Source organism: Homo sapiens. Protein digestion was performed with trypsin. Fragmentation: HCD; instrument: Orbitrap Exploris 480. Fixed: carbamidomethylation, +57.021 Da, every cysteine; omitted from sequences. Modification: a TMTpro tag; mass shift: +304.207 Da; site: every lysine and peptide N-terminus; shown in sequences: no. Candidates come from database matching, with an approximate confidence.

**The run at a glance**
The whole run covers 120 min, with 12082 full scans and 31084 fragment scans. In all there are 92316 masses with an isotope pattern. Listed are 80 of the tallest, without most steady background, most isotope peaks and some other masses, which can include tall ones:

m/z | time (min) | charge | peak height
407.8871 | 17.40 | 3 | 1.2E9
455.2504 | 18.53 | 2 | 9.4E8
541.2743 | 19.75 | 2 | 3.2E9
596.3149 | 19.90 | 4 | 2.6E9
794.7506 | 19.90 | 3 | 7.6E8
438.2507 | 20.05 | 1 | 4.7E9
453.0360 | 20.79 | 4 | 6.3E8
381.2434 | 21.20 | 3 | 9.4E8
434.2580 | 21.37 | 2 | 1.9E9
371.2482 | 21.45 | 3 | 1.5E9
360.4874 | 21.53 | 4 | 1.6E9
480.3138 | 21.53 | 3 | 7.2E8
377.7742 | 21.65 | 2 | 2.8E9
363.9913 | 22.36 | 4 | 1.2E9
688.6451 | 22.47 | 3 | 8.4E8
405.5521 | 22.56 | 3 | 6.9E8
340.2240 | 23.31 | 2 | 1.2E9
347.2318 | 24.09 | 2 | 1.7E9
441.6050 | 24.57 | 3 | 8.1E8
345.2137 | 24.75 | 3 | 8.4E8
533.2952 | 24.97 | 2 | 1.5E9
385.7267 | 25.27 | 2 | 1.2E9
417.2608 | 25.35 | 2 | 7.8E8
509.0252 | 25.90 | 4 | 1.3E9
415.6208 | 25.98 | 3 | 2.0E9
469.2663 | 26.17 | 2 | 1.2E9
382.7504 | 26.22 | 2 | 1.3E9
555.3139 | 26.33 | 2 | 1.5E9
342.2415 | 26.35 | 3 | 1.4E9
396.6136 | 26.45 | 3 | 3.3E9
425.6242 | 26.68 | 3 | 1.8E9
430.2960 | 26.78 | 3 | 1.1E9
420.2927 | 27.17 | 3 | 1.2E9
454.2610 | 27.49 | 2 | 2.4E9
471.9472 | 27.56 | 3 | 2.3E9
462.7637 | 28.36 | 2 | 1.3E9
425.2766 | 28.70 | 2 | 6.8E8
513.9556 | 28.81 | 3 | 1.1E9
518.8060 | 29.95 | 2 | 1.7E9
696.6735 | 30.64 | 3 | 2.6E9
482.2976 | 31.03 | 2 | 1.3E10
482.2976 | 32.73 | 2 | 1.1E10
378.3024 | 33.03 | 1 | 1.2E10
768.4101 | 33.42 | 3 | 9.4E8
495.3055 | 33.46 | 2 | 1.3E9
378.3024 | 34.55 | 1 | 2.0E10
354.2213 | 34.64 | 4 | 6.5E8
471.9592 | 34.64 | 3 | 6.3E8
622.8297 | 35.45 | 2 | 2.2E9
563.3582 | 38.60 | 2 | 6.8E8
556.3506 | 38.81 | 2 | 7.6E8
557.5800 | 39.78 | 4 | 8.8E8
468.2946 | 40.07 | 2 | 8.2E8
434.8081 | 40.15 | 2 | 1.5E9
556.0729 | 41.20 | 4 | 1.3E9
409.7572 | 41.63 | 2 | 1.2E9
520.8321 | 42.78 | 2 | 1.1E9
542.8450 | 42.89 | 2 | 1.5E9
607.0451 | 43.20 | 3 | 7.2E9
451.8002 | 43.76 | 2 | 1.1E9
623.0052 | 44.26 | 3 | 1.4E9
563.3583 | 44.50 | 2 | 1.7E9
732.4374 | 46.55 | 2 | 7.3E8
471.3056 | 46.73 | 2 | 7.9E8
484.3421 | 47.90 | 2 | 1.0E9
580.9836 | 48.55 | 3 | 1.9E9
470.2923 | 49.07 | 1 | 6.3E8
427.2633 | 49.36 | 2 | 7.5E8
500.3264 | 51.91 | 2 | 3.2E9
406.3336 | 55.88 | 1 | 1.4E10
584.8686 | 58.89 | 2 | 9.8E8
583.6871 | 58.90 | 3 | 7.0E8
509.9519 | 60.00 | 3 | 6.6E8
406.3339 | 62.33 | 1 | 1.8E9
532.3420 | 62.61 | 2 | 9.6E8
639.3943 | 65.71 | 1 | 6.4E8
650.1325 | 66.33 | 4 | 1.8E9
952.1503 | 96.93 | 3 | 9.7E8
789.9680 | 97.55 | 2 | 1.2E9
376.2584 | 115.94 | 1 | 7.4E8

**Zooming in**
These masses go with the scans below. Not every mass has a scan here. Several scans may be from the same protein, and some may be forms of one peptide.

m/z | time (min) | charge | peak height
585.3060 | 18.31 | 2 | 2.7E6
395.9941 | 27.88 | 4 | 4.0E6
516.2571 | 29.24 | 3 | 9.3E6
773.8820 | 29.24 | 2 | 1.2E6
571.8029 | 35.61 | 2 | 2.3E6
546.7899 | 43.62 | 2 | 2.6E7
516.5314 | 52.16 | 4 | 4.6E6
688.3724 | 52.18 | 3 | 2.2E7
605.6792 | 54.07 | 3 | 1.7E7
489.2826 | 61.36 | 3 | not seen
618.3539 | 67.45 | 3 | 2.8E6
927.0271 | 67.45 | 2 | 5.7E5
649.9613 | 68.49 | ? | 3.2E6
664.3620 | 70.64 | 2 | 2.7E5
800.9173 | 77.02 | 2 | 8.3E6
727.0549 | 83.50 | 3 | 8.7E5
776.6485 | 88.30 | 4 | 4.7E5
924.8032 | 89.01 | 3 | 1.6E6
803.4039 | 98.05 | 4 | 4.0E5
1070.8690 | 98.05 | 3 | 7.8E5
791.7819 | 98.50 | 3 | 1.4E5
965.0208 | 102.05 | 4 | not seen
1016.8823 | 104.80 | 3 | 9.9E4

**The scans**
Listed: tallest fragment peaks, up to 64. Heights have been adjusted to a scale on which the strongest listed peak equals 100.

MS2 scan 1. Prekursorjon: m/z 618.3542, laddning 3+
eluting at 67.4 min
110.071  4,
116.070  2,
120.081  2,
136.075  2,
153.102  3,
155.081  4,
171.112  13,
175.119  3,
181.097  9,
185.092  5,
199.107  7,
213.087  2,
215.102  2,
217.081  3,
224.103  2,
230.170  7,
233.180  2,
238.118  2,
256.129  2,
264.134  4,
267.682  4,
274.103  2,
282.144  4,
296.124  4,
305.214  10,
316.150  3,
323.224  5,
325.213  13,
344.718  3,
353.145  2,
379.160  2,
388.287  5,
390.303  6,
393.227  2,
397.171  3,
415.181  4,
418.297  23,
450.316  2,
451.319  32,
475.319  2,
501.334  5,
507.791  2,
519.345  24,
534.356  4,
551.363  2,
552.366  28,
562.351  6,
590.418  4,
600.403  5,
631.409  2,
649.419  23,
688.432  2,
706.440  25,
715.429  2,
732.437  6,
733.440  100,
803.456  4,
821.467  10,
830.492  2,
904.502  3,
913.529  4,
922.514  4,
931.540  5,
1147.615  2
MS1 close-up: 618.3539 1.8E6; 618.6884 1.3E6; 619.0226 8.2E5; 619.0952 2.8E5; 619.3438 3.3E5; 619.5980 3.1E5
Peak assignments: 451.319 is y_1 +K, 552.366 is y_2 +T, 649.419 is y_3 +P, 325.213 is y_3²⁺, 706.440 is y_4 +G, 821.467 is y_5 +D, 922.514 is y_6 +T, 418.297 is b_1 +I, 519.345 is b_2 +T, 733.440 is b_4 +VD, 830.492 is b_5 +P, 931.540 is b_6 +T, 1147.615 is b_8 +TD, 534.356 is y_2-H2O, 267.682 is y_2-H2O²⁺, 631.409 is y_3-H2O, 688.432 is y_4-H2O, 344.718 is y_4-H2O²⁺, 803.456 is y_5-H2O, 904.502 is y_6-H2O, 501.334 is b_2-H2O, 600.403 is b_3-H2O, 715.429 is b_4-H2O, 913.529 is b_6-H2O, 390.303 is a_1, 590.418 is a_3, 155.081 is internal GP, 171.112 is internal PT-CO, 181.097 is internal PT-H2O, 185.092 is internal DP-CO, 199.107 is internal PT, 213.087 is internal DP, 215.102 is internal VD, 217.081 is internal TD, 238.118 is internal GPT-H2O, 256.129 is internal GPT, 274.103 is internal TDG, 316.150 is internal TVD, 415.181 is internal DPTT, 305.214 is tag ion
Call: ITVDPTTDGPTK
Reliability: 99%
Also possible: -

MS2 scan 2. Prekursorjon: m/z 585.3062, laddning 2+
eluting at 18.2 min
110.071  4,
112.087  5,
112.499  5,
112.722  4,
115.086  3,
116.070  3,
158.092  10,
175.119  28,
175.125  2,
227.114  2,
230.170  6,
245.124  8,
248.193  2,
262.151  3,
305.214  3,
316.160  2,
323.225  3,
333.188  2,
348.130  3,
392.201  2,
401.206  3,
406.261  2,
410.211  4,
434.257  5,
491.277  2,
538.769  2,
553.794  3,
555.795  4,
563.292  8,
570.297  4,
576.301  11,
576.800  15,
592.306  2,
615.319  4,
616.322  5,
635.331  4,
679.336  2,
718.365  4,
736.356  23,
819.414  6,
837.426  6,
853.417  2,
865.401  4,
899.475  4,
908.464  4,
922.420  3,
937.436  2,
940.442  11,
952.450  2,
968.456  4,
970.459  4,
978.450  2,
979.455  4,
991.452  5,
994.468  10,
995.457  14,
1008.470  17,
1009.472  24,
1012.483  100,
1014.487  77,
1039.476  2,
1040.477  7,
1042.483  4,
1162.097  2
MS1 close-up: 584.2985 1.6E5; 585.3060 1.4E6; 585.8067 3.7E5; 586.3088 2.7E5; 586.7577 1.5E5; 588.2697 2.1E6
Peak assignments: 175.119 is y_1 +R, 262.151 is y_2 +S, 333.188 is y_3 +A, 592.306 is y_6 +GTT, 679.336 is y_7 +S, 736.356 is y_8 +G, 434.257 is b_1 +Q[+0.9840], 491.277 is b_2 +G, 635.331 is b_4 +SG, 837.426 is b_6 +TT, 908.464 is b_7 +A, 158.092 is y_1-NH3, 245.124 is y_2-NH3, 316.160 is y_3-NH3, 718.365 is b_5-H2O, 819.414 is b_6-H2O, 406.261 is a_1, 576.301 is p-H2O²⁺, 112.087 is immonium R-NH3, 305.214 is tag ion, 576.800 is p-H2O²⁺ M+1
Call: Q[+0.9840]GSGTTASR
Reliability: 99%
Also possible: -

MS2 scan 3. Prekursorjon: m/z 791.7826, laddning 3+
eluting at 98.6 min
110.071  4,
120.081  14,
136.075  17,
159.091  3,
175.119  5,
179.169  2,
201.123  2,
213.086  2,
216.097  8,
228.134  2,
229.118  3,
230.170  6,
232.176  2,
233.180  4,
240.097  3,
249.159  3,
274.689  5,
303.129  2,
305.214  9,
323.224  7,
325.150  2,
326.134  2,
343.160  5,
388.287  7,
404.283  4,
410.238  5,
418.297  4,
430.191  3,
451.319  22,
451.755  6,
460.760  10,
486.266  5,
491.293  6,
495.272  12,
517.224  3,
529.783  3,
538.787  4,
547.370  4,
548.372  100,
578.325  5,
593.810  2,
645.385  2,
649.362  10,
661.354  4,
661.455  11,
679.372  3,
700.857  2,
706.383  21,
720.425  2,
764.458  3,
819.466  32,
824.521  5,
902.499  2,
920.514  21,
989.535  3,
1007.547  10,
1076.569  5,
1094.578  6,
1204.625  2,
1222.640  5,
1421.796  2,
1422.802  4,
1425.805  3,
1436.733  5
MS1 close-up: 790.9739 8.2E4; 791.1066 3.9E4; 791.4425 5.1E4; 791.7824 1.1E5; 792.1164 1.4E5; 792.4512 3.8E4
Peak assignments: 451.319 is y_1 +K, 548.372 is y_2 +P, 274.689 is y_2²⁺, 661.455 is y_3 +I, 824.521 is y_4 +Y, 491.293 is b_1 +W, 578.325 is b_2 +S, 649.362 is b_3 +A, 706.383 is b_4 +G, 819.466 is b_5 +L, 920.514 is b_6 +T, 1007.547 is b_7 +S, 1094.578 is b_8 +S, 1222.640 is b_9 +Q, 1436.733 is b_11 +VD, 902.499 is b_6-H2O, 989.535 is b_7-H2O, 1076.569 is b_8-H2O, 1204.625 is b_9-H2O, 201.123 is internal DL-CO, 216.097 is internal SQ, 228.134 is internal QV, 229.118 is internal DL, 303.129 is internal SSQ, 343.160 is internal QVD, 430.191 is internal SQVD, 136.075 is immonium Y, 159.091 is immonium W, 305.214 is tag ion
Call: WSAGLTSSQVDLYIPK
Reliability: 99%
Also possible: -

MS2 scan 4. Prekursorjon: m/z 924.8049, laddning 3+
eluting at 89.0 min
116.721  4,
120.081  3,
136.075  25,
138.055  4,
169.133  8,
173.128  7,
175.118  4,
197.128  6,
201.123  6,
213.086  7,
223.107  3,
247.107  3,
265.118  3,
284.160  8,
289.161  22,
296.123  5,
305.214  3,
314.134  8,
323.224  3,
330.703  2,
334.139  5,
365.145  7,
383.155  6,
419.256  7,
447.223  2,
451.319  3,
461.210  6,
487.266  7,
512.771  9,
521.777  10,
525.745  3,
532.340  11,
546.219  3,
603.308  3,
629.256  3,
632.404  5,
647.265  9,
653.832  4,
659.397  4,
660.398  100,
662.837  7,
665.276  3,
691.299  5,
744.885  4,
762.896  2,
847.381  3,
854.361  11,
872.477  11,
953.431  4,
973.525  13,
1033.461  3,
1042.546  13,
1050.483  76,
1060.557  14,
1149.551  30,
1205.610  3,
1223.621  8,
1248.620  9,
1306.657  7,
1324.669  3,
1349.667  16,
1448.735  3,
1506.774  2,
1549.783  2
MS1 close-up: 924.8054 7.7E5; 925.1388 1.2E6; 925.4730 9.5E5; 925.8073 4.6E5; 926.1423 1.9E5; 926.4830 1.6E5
Peak assignments: 175.118 is y_1 +R, 289.161 is y_3 +GG, 461.210 is y_5 +GD, 691.299 is y_7 +TE, 854.361 is y_8 +Y, 953.431 is y_9 +V, 1050.483 is y_10 +P, 525.745 is y_10²⁺, 1149.551 is y_11 +V, 1248.620 is y_12 +V, 1349.667 is y_13 +T, 1448.735 is y_14 +V, 1549.783 is y_15 +T, 419.256 is b_1 +N, 532.340 is b_2 +L, 660.398 is b_3 +Q, 872.477 is b_5 +PD, 973.525 is b_6 +T, 1060.557 is b_7 +S, 1223.621 is b_8 +Y, 1324.669 is b_9 +T, 1033.461 is y_10-NH3, 1042.546 is b_7-H2O, 1205.610 is b_8-H2O, 1306.657 is b_9-H2O, 1506.774 is b_11-H2O, 632.404 is a_3, 169.133 is internal VP-CO, 173.128 is internal TV-CO, 197.128 is internal VP, 201.123 is internal TV, 213.086 is internal PD, 247.107 is internal YT-H2O, 265.118 is internal YT, 296.123 is internal PDT-H2O, 314.134 is internal PDT, 665.276 is internal PDTSYT, 136.075 is immonium Y, 305.214 is tag ion
Call: NLQPDTSYTVTVVPVYTEGDGGR
Reliability: 99%
Also possible: -

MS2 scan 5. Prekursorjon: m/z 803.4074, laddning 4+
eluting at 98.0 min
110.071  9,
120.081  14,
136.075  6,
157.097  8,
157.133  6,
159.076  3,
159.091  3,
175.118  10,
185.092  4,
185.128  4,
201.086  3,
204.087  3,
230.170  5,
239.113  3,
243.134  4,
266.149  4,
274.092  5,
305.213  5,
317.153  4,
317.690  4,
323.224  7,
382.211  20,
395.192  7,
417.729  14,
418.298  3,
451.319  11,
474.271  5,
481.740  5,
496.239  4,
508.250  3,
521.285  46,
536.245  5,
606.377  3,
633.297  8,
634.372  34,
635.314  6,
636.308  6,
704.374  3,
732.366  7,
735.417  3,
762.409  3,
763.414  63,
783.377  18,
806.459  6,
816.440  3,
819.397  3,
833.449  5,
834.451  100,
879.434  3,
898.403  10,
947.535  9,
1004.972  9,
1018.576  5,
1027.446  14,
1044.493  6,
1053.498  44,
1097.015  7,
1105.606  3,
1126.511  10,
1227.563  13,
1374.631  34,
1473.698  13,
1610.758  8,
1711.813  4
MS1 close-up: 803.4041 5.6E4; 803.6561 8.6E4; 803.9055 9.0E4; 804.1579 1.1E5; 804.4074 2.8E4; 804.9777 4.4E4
Peak assignments: 175.118 is y_1 +R, 636.308 is y_5, 783.377 is y_6 +F, 898.403 is y_7 +D, 1027.446 is y_8 +E, 1126.511 is y_9 +V, 1227.563 is y_10 +T, 1374.631 is y_11 +F, 1473.698 is y_12 +V, 1610.758 is y_13 +H, 1711.813 is y_14 +T, 1004.972 is y_17²⁺ +PAE, 1053.498 is y_18²⁺ +P, 1097.015 is y_19²⁺ +S, 521.285 is b_2 +SE, 634.372 is b_3 +L, 763.414 is b_4 +E, 834.451 is b_5 +A, 947.535 is b_6 +I, 1018.576 is b_7 +A, 1105.606 is b_8 +S, 1044.493 is y_18-H2O²⁺, 816.440 is b_5-H2O, 606.377 is a_3, 735.417 is a_4, 806.459 is a_5, 157.097 is internal SP-CO, 157.133 is internal AI-CO, 159.076 is internal AS, 185.092 is internal SP, 185.128 is internal AI, 201.086 is internal EA, 239.113 is internal TH, 243.134 is internal EL, 266.149 is internal PPA, 395.192 is internal PPAE, 496.239 is internal PPAET, 536.245 is internal PAETH, 633.297 is internal PPAETH, 635.314 is internal PAETHV, 110.071 is immonium H, 120.081 is immonium F, 305.213 is tag ion
Call: SELEAIASPPAETHVFTVEDFDAFQR
Reliability: 90%
Also possible: -

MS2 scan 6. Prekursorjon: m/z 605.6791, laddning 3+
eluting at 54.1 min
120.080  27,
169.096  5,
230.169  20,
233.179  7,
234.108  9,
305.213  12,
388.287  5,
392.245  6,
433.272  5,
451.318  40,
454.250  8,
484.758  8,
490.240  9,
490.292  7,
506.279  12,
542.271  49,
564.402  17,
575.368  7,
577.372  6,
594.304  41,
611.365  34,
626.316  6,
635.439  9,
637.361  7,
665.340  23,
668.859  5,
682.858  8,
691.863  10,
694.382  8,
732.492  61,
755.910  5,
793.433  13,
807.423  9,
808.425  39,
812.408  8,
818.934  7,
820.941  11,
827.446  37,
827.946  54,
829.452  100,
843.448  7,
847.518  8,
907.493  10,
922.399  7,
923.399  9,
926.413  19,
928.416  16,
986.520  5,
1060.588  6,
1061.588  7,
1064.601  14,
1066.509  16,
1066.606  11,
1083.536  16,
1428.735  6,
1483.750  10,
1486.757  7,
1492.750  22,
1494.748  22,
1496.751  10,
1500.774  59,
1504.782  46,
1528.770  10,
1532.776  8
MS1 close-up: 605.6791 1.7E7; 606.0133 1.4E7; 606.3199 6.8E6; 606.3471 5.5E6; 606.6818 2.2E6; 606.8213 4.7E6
Peak assignments: 451.318 is y_1 +K, 564.402 is y_2 +I, 635.439 is y_3 +A, 732.492 is y_4 +P, 847.518 is y_5 +D, 611.365 is y_8²⁺ +AFR, 392.245 is b_1 +S, 594.304 is b_3 +SD, 665.340 is b_4 +A, 812.408 is b_5 +F, 484.758 is b_6²⁺ +R, 1083.536 is b_7 +D, 542.271 is b_7²⁺, 626.316 is b_9²⁺ +PA, 682.858 is b_10²⁺ +I, 1066.509 is b_7-NH3, 490.240 is internal DAFR, 120.080 is immonium F, 305.213 is tag ion
Call: SSDAFRDPAIK
Reliability: 99%
Also possible: -

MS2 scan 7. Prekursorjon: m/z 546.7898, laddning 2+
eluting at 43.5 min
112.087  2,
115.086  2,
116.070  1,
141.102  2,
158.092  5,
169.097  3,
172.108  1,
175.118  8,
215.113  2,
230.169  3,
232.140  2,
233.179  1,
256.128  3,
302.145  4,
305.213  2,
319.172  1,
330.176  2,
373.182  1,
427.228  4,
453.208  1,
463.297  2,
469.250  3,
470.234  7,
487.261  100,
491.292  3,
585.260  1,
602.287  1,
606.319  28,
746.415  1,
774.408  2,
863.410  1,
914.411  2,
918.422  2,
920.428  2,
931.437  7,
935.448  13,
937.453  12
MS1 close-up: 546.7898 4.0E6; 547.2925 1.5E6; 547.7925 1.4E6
Peak assignments: 175.118 is y_1 +R, 232.140 is y_2 +G, 319.172 is y_3 +S, 487.261 is y_5 +PA, 602.287 is y_6 +D, 491.292 is b_1 +W, 606.319 is b_2 +D, 774.408 is b_4 +PA, 158.092 is y_1-NH3, 215.113 is y_2-NH3, 302.145 is y_3-NH3, 373.182 is y_4-NH3, 469.250 is y_5-H2O, 470.234 is y_5-NH3, 585.260 is y_6-NH3, 463.297 is a_1, 746.415 is a_4, 141.102 is internal PA-CO, 169.097 is internal PA, 256.128 is internal PAS, 112.087 is immonium R-NH3, 305.213 is tag ion
Call: WDPASGR
Reliability: 99%
Also possible: -

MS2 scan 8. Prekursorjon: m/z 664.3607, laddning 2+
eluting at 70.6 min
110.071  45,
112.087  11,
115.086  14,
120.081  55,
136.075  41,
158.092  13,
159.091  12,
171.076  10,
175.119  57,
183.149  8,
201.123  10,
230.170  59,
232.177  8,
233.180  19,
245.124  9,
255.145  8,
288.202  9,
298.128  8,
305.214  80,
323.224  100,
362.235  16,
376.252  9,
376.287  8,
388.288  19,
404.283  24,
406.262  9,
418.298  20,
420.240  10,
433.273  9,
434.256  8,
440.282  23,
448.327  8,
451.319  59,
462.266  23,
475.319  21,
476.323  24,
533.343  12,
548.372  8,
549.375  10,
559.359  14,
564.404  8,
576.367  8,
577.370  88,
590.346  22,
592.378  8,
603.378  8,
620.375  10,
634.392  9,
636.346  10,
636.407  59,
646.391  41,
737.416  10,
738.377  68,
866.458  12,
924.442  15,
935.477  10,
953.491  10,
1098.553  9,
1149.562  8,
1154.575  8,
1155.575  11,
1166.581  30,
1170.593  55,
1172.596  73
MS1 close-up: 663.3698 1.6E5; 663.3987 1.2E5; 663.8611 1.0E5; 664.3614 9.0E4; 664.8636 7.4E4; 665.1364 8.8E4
Peak assignments: 175.119 is y_1 +R, 462.266 is y_4 +SLS, 738.377 is y_6 +FE, 924.442 is y_8 +AD, 404.283 is b_1 +V, 475.319 is b_2 +A, 590.346 is b_3 +D, 737.416 is b_4 +F, 866.458 is b_5 +E, 953.491 is b_6 +S, 158.092 is y_1-NH3, 245.124 is y_2-NH3, 935.477 is b_6-H2O, 376.287 is a_1, 112.087 is immonium R-NH3, 120.081 is immonium F, 305.214 is tag ion
Call: VADFESLSR
Reliability: 99%
Also possible: -

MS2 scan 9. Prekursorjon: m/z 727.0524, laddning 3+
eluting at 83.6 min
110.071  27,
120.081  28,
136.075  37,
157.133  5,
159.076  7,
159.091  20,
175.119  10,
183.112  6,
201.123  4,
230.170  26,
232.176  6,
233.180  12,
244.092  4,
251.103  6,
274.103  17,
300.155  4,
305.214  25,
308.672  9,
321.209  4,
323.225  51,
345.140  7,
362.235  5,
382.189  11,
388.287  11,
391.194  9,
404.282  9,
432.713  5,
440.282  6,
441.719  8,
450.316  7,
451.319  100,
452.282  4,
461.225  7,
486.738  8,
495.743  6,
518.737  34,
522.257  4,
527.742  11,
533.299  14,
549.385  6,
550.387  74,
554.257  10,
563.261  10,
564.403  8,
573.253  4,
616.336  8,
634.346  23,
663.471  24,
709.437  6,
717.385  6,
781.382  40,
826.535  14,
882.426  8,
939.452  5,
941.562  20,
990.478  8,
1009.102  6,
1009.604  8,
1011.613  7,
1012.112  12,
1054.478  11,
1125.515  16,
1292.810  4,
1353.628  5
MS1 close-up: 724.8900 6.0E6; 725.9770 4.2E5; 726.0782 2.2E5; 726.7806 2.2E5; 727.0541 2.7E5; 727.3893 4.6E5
Peak assignments: 451.319 is y_1 +K, 550.387 is y_2 +V, 663.471 is y_3 +L, 826.535 is y_4 +Y, 941.562 is y_5 +D, 362.235 is b_1 +G, 533.299 is b_3 +GN, 634.346 is b_4 +T, 781.382 is b_5 +M[+15.9949], 882.426 is b_6 +T, 939.452 is b_7 +G, 1054.478 is b_8 +D, 1125.515 is b_9 +A, 1353.628 is b_11 +ID, 616.336 is b_4-H2O, 717.385 is b_5-CH4SO, 990.478 is b_8-CH4SO, 159.076 is internal TG, 244.092 is internal GDA, 274.103 is internal TGD, 300.155 is internal DAI, 345.140 is internal TGDA, 136.075 is immonium Y, 305.214 is tag ion
Call: GGNTM[+15.9949]TGDAIDYLVK
Reliability: 99%
Also possible: -

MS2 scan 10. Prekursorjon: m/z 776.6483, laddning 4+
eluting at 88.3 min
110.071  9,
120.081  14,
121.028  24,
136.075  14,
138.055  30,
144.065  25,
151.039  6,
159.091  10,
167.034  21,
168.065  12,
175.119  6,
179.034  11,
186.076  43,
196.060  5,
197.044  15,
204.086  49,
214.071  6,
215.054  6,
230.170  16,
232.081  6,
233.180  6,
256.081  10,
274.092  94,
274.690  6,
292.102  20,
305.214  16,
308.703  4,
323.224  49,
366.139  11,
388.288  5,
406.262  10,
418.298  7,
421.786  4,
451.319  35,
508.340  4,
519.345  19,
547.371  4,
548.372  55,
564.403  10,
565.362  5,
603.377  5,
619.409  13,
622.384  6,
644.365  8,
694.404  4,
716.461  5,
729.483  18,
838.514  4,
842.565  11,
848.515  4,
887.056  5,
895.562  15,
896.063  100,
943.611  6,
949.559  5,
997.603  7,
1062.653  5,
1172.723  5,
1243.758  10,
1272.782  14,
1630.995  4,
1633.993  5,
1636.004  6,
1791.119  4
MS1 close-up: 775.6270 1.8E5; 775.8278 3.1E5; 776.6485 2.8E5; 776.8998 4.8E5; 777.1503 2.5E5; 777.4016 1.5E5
Peak assignments: 451.319 is y_1 +K, 548.372 is y_2 +P, 274.690 is y_2²⁺, 619.409 is y_3 +A, 848.515 is y_5 +TQ, 949.559 is y_6 +T, 1062.653 is y_7 +L, 1272.782 is y_9 +PI, 406.262 is b_1 +T, 519.345 is b_2 +L, 729.483 is b_4 +PI, 842.565 is b_5 +L, 943.611 is b_6 +T, 1172.723 is b_8 +TQ, 1243.758 is b_9 +A, 138.055 is oxonium HexNAc fragment, 144.065 is oxonium HexNAc fragment, 168.065 is oxonium HexNAc-2H2O, 186.076 is oxonium HexNAc-H2O, 204.086 is oxonium HexNAc, 274.092 is oxonium NeuAc-H2O, 292.102 is oxonium NeuAc, 366.139 is oxonium HexHexNAc, 896.063 is Y0²⁺, 997.603 is Y1²⁺, 1791.119 is Y0, 305.214 is tag ion
Call: TLPILTTQAPK and O-linked sugar of composition HexNAc2Hex2NeuAc2 (+1312.455 Da), position not fixed by the fragments
Reliability: 90%
Also possible: -

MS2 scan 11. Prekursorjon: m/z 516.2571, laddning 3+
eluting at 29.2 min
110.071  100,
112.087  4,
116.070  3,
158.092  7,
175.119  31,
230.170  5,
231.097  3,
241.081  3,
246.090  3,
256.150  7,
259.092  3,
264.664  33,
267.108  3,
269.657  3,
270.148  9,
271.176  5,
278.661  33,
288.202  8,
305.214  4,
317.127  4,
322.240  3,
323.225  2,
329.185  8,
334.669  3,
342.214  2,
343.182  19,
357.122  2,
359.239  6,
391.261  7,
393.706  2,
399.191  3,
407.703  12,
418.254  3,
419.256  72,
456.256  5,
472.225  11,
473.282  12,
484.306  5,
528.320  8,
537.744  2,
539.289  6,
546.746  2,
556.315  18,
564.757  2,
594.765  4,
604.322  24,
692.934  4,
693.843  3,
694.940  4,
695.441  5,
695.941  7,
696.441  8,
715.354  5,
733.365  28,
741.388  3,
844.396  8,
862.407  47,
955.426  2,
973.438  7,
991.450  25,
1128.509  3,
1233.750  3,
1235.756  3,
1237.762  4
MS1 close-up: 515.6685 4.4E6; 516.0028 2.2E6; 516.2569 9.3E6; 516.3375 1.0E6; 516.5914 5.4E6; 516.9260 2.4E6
Peak assignments: 175.119 is y_1 +R, 288.202 is y_2 +L, 359.239 is y_3 +A, 473.282 is y_4 +N, 604.322 is y_5 +M, 733.365 is y_6 +E, 862.407 is y_7 +E, 991.450 is y_8 +E, 1128.509 is y_9 +H, 564.757 is y_9²⁺, 419.256 is b_1 +N, 556.315 is b_2 +H, 278.661 is b_2²⁺, 343.182 is b_3²⁺ +E, 407.703 is b_4²⁺ +E, 472.225 is b_5²⁺ +E, 537.744 is b_6²⁺ +M, 594.765 is b_7²⁺ +N, 158.092 is y_1-NH3, 271.176 is y_2-NH3, 342.214 is y_3-NH3, 456.256 is y_4-NH3, 715.354 is y_6-H2O, 844.396 is y_7-H2O, 973.438 is y_8-H2O, 539.289 is b_2-NH3, 269.657 is b_2-H2O²⁺, 270.148 is b_2-NH3²⁺, 334.669 is b_3-NH3²⁺, 399.191 is b_4-NH3²⁺, 391.261 is a_1, 528.320 is a_2, 231.097 is internal EE-CO, 241.081 is internal EE-H2O, 246.090 is internal MN, 259.092 is internal EE, 267.108 is internal HE, 317.127 is internal MNA, 110.071 is immonium H, 112.087 is immonium R-NH3, 305.214 is tag ion
Call: NHEEEMNALR
Reliability: 99%
Also possible: -

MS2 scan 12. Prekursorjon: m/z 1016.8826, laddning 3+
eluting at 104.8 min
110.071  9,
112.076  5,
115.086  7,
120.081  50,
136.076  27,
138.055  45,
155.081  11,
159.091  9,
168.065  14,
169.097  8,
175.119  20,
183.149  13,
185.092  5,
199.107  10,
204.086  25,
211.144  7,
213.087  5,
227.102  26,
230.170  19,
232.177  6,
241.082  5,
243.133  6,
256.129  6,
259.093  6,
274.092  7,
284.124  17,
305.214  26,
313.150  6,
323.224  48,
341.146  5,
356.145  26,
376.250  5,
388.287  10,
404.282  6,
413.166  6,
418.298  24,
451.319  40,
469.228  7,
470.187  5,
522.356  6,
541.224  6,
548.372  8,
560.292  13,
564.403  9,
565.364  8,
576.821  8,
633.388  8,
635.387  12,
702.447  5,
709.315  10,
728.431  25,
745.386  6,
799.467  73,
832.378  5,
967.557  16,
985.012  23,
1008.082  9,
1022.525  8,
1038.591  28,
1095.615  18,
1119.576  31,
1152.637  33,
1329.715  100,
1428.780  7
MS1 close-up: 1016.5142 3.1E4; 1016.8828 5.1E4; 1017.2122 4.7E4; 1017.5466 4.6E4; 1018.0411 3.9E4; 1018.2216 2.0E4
Peak assignments: 175.119 is y_1 +R, 635.387 is y_5, 1022.525 is y_9, 1119.576 is y_10 +P, 560.292 is y_10²⁺, 1329.715 is y_12 +PI, 1428.780 is y_13 +V, 418.298 is b_1 +L, 565.364 is b_2 +F, 728.431 is b_3 +Y, 799.467 is b_4 +A, 967.557 is b_6 +PA, 1038.591 is b_7 +A, 1095.615 is b_8 +G, 1152.637 is b_9 +G, 155.081 is internal GP, 169.097 is internal AP, 183.149 is internal PI-CO, 199.107 is internal PE-CO, 211.144 is internal PI, 227.102 is internal PE, 241.082 is internal EE-H2O, 243.133 is internal EL, 259.093 is internal EE, 284.124 is internal GPE, 341.146 is internal GGPE, 356.145 is internal PEE, 413.166 is internal GPEE, 469.228 is internal PEEL, 120.081 is immonium F, 136.076 is immonium Y, 305.214 is tag ion
Call: LFYAPAAGGPEELVPIPGNTN[+0.9840]YAILR
Reliability: 75%
Also possible: LFYAPAAGGPEELVPIPGN[+0.9840]TNYAILR, 20%

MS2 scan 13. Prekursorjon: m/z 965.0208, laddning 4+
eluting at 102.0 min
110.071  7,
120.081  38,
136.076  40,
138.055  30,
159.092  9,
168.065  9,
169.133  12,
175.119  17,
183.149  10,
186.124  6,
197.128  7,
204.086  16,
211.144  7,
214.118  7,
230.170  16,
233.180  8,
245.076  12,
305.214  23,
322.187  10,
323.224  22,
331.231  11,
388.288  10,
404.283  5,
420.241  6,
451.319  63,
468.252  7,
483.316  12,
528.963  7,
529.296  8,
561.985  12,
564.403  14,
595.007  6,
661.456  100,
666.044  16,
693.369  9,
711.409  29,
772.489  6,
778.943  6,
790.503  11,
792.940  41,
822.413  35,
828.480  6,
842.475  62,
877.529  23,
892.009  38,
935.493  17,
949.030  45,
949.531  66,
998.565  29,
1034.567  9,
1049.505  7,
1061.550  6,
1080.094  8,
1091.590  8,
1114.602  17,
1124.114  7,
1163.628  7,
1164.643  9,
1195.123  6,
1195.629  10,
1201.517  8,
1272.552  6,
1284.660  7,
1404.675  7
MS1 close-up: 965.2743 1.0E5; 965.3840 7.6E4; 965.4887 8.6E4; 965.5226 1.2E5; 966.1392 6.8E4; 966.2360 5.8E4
Peak assignments: 451.319 is y_1 +K, 564.403 is y_2 +L, 661.456 is y_3 +P, 331.231 is y_3²⁺, 790.503 is y_4 +E, 877.529 is y_5 +S, 1284.660 is y_8 +DEY, 420.241 is b_1 +D, 483.316 is b_3²⁺ +LK, 711.409 is b_7²⁺, 792.940 is b_8²⁺ +Y, 842.475 is b_9²⁺ +V, 892.009 is b_10²⁺ +V, 949.030 is b_11²⁺ +N, 998.565 is b_12²⁺ +V, 1080.094 is b_13²⁺ +Y, 772.489 is y_4-H2O, 1114.602 is b_14-H2O²⁺, 183.149 is internal PL-CO, 186.124 is internal VN-CO, 211.144 is internal PL, 214.118 is internal VN, 245.076 is internal ED, 136.076 is immonium Y, 305.214 is tag ion, 949.531 is b_11²⁺ M+1
Call: DLKPETEYVVNVYSVVEDEYSEPLK
Reliability: 99%
Also possible: -

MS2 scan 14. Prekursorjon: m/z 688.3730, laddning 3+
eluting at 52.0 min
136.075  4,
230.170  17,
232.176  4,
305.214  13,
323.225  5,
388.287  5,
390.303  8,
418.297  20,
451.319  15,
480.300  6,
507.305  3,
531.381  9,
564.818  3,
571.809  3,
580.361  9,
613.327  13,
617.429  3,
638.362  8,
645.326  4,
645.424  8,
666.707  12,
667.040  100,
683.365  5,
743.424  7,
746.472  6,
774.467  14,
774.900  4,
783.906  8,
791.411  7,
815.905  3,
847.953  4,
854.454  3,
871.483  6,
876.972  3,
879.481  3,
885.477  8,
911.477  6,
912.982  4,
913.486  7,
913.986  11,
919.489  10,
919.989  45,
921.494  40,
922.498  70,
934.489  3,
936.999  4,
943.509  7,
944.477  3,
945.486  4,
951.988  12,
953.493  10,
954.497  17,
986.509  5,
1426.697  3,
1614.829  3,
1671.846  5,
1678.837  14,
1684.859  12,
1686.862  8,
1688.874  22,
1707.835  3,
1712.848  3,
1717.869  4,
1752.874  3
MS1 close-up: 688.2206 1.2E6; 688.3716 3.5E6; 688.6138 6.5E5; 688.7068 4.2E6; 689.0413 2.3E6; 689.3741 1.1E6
Peak assignments: 451.319 is y_1 +K, 580.361 is y_2 +E, 743.424 is y_3 +Y, 871.483 is y_4 +Q, 986.509 is y_5 +D, 571.809 is y_6²⁺ +R, 645.326 is y_7²⁺ +M[+15.9949], 418.297 is b_1 +I, 531.381 is b_2 +L, 645.424 is b_3 +N, 774.467 is b_4 +E, 921.494 is b_5 +M[+15.9949], 854.454 is y_4-NH3, 613.327 is y_7-CH4SO²⁺, 390.303 is a_1, 617.429 is a_3, 746.472 is a_4, 667.040 is p-CH4SO³⁺, 136.075 is immonium Y, 305.214 is tag ion
Call: ILNEM[+15.9949]RDQYEK
Reliability: 99%
Also possible: -

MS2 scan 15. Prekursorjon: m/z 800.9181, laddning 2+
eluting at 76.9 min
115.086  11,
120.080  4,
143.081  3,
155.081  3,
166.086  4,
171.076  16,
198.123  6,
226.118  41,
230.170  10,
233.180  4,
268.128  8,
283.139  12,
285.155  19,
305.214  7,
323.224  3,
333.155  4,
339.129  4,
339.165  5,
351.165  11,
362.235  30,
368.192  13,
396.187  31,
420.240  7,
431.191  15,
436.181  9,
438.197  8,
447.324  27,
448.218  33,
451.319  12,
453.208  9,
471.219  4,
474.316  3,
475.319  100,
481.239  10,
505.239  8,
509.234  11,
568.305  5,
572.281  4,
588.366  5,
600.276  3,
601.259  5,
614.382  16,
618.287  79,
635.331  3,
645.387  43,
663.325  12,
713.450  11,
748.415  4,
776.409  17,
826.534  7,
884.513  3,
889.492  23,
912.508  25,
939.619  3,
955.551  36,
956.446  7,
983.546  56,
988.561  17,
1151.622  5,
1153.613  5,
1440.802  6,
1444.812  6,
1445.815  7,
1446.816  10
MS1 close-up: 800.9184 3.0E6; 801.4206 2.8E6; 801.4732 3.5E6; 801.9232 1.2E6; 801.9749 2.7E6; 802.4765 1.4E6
Peak assignments: -
Call: unidentified

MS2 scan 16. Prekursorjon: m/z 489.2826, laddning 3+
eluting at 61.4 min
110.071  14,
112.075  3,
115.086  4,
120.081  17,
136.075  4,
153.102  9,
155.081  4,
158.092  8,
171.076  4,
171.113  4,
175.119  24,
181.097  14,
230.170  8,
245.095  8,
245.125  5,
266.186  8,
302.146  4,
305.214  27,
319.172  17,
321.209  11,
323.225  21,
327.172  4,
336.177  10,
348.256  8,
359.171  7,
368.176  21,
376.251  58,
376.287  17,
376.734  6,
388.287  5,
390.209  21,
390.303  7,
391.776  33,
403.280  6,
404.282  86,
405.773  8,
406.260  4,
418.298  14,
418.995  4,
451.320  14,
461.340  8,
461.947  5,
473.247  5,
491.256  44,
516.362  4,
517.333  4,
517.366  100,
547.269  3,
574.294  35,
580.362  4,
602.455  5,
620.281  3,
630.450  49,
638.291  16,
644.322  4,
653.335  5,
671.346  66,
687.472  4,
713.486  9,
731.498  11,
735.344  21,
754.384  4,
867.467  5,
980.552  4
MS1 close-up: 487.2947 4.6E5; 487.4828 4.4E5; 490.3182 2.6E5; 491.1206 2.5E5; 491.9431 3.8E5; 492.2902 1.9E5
Peak assignments: 175.119 is y_1 +R, 319.172 is y_3 +GS, 390.209 is y_4 +A, 491.256 is y_5 +T, 638.291 is y_6 +M[+15.9949], 735.344 is y_7 +P, 368.176 is y_7²⁺, 404.282 is b_1 +V, 517.366 is b_2 +I, 630.450 is b_3 +L, 731.498 is b_4 +T, 158.092 is y_1-NH3, 245.125 is y_2-NH3, 302.146 is y_3-NH3, 473.247 is y_5-H2O, 574.294 is y_6-CH4SO, 620.281 is y_6-H2O, 671.346 is y_7-CH4SO, 336.177 is y_7-CH4SO²⁺, 359.171 is y_7-H2O²⁺, 713.486 is b_4-H2O, 376.287 is a_1, 602.455 is a_3, 245.095 is internal PM[+15.9949], 305.214 is tag ion
Call: VILTPM[+15.9949]TAGSR
Reliability: 99%
Also possible: -

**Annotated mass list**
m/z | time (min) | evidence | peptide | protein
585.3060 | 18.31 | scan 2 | Q[+0.9840]GSGTTASR | COL12A1
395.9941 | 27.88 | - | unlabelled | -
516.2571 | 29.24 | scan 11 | NHEEEMNALR | KRT14 (or a close relative), a contaminant
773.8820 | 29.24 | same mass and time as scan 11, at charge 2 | NHEEEMNALR | KRT14 (or a close relative), a contaminant
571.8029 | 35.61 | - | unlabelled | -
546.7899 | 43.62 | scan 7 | WDPASGR | COL12A1
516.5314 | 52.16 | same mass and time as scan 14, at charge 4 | ILNEM[+15.9949]RDQYEK | KRT14 (or a close relative), a contaminant
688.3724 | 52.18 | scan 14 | ILNEM[+15.9949]RDQYEK | KRT14 (or a close relative), a contaminant
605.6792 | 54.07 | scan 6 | SSDAFRDPAIK | COL12A1
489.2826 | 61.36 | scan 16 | VILTPM[+15.9949]TAGSR | COL12A1
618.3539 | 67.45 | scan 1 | ITVDPTTDGPTK | COL12A1
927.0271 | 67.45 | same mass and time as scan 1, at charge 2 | ITVDPTTDGPTK | COL12A1
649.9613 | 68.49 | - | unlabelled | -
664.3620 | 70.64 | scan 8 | VADFESLSR | COL12A1
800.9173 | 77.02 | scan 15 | unlabelled | -
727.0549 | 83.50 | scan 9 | GGNTM[+15.9949]TGDAIDYLVK | COL12A1
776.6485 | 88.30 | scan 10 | TLPILTTQAPK plus O-linked sugar of composition HexNAc2Hex2NeuAc2 (+1312.455 Da), site not determined | COL12A1
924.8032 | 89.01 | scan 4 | NLQPDTSYTVTVVPVYTEGDGGR | COL12A1
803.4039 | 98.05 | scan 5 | SELEAIASPPAETHVFTVEDFDAFQR | COL12A1
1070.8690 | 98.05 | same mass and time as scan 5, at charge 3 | SELEAIASPPAETHVFTVEDFDAFQR | COL12A1
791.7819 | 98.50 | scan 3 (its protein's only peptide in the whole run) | WSAGLTSSQVDLYIPK | SERPINA6 (rests on one peptide)
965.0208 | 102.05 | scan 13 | DLKPETEYVVNVYSVVEDEYSEPLK | COL12A1
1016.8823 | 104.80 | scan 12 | LFYAPAAGGPEELVPIPGNTN[+0.9840]YAILR (site uncertain) | COL12A1

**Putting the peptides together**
- Scans 1, 2, 4, 5, 6, 7, 8, 9, 10, 12, 13 and 16: 12 peptides of Collagen alpha-1(XII) chain (COL12A1, Q99715). These scans cover residues 57-68, 214-228, 366-376, 553-563, 582-607, 1078-1086, 1358-1366, 1443-1467, 1743-1753, 1773-1779 and 1876-1924 of its 3063 residues.
- Scans 11 and 14: 2 peptides of Keratin, type I cytoskeletal 14 (KRT14, P02533), a common contaminant. These scans cover residues 252-261 and 283-293 of its 472 residues. Each could also come from a close relative.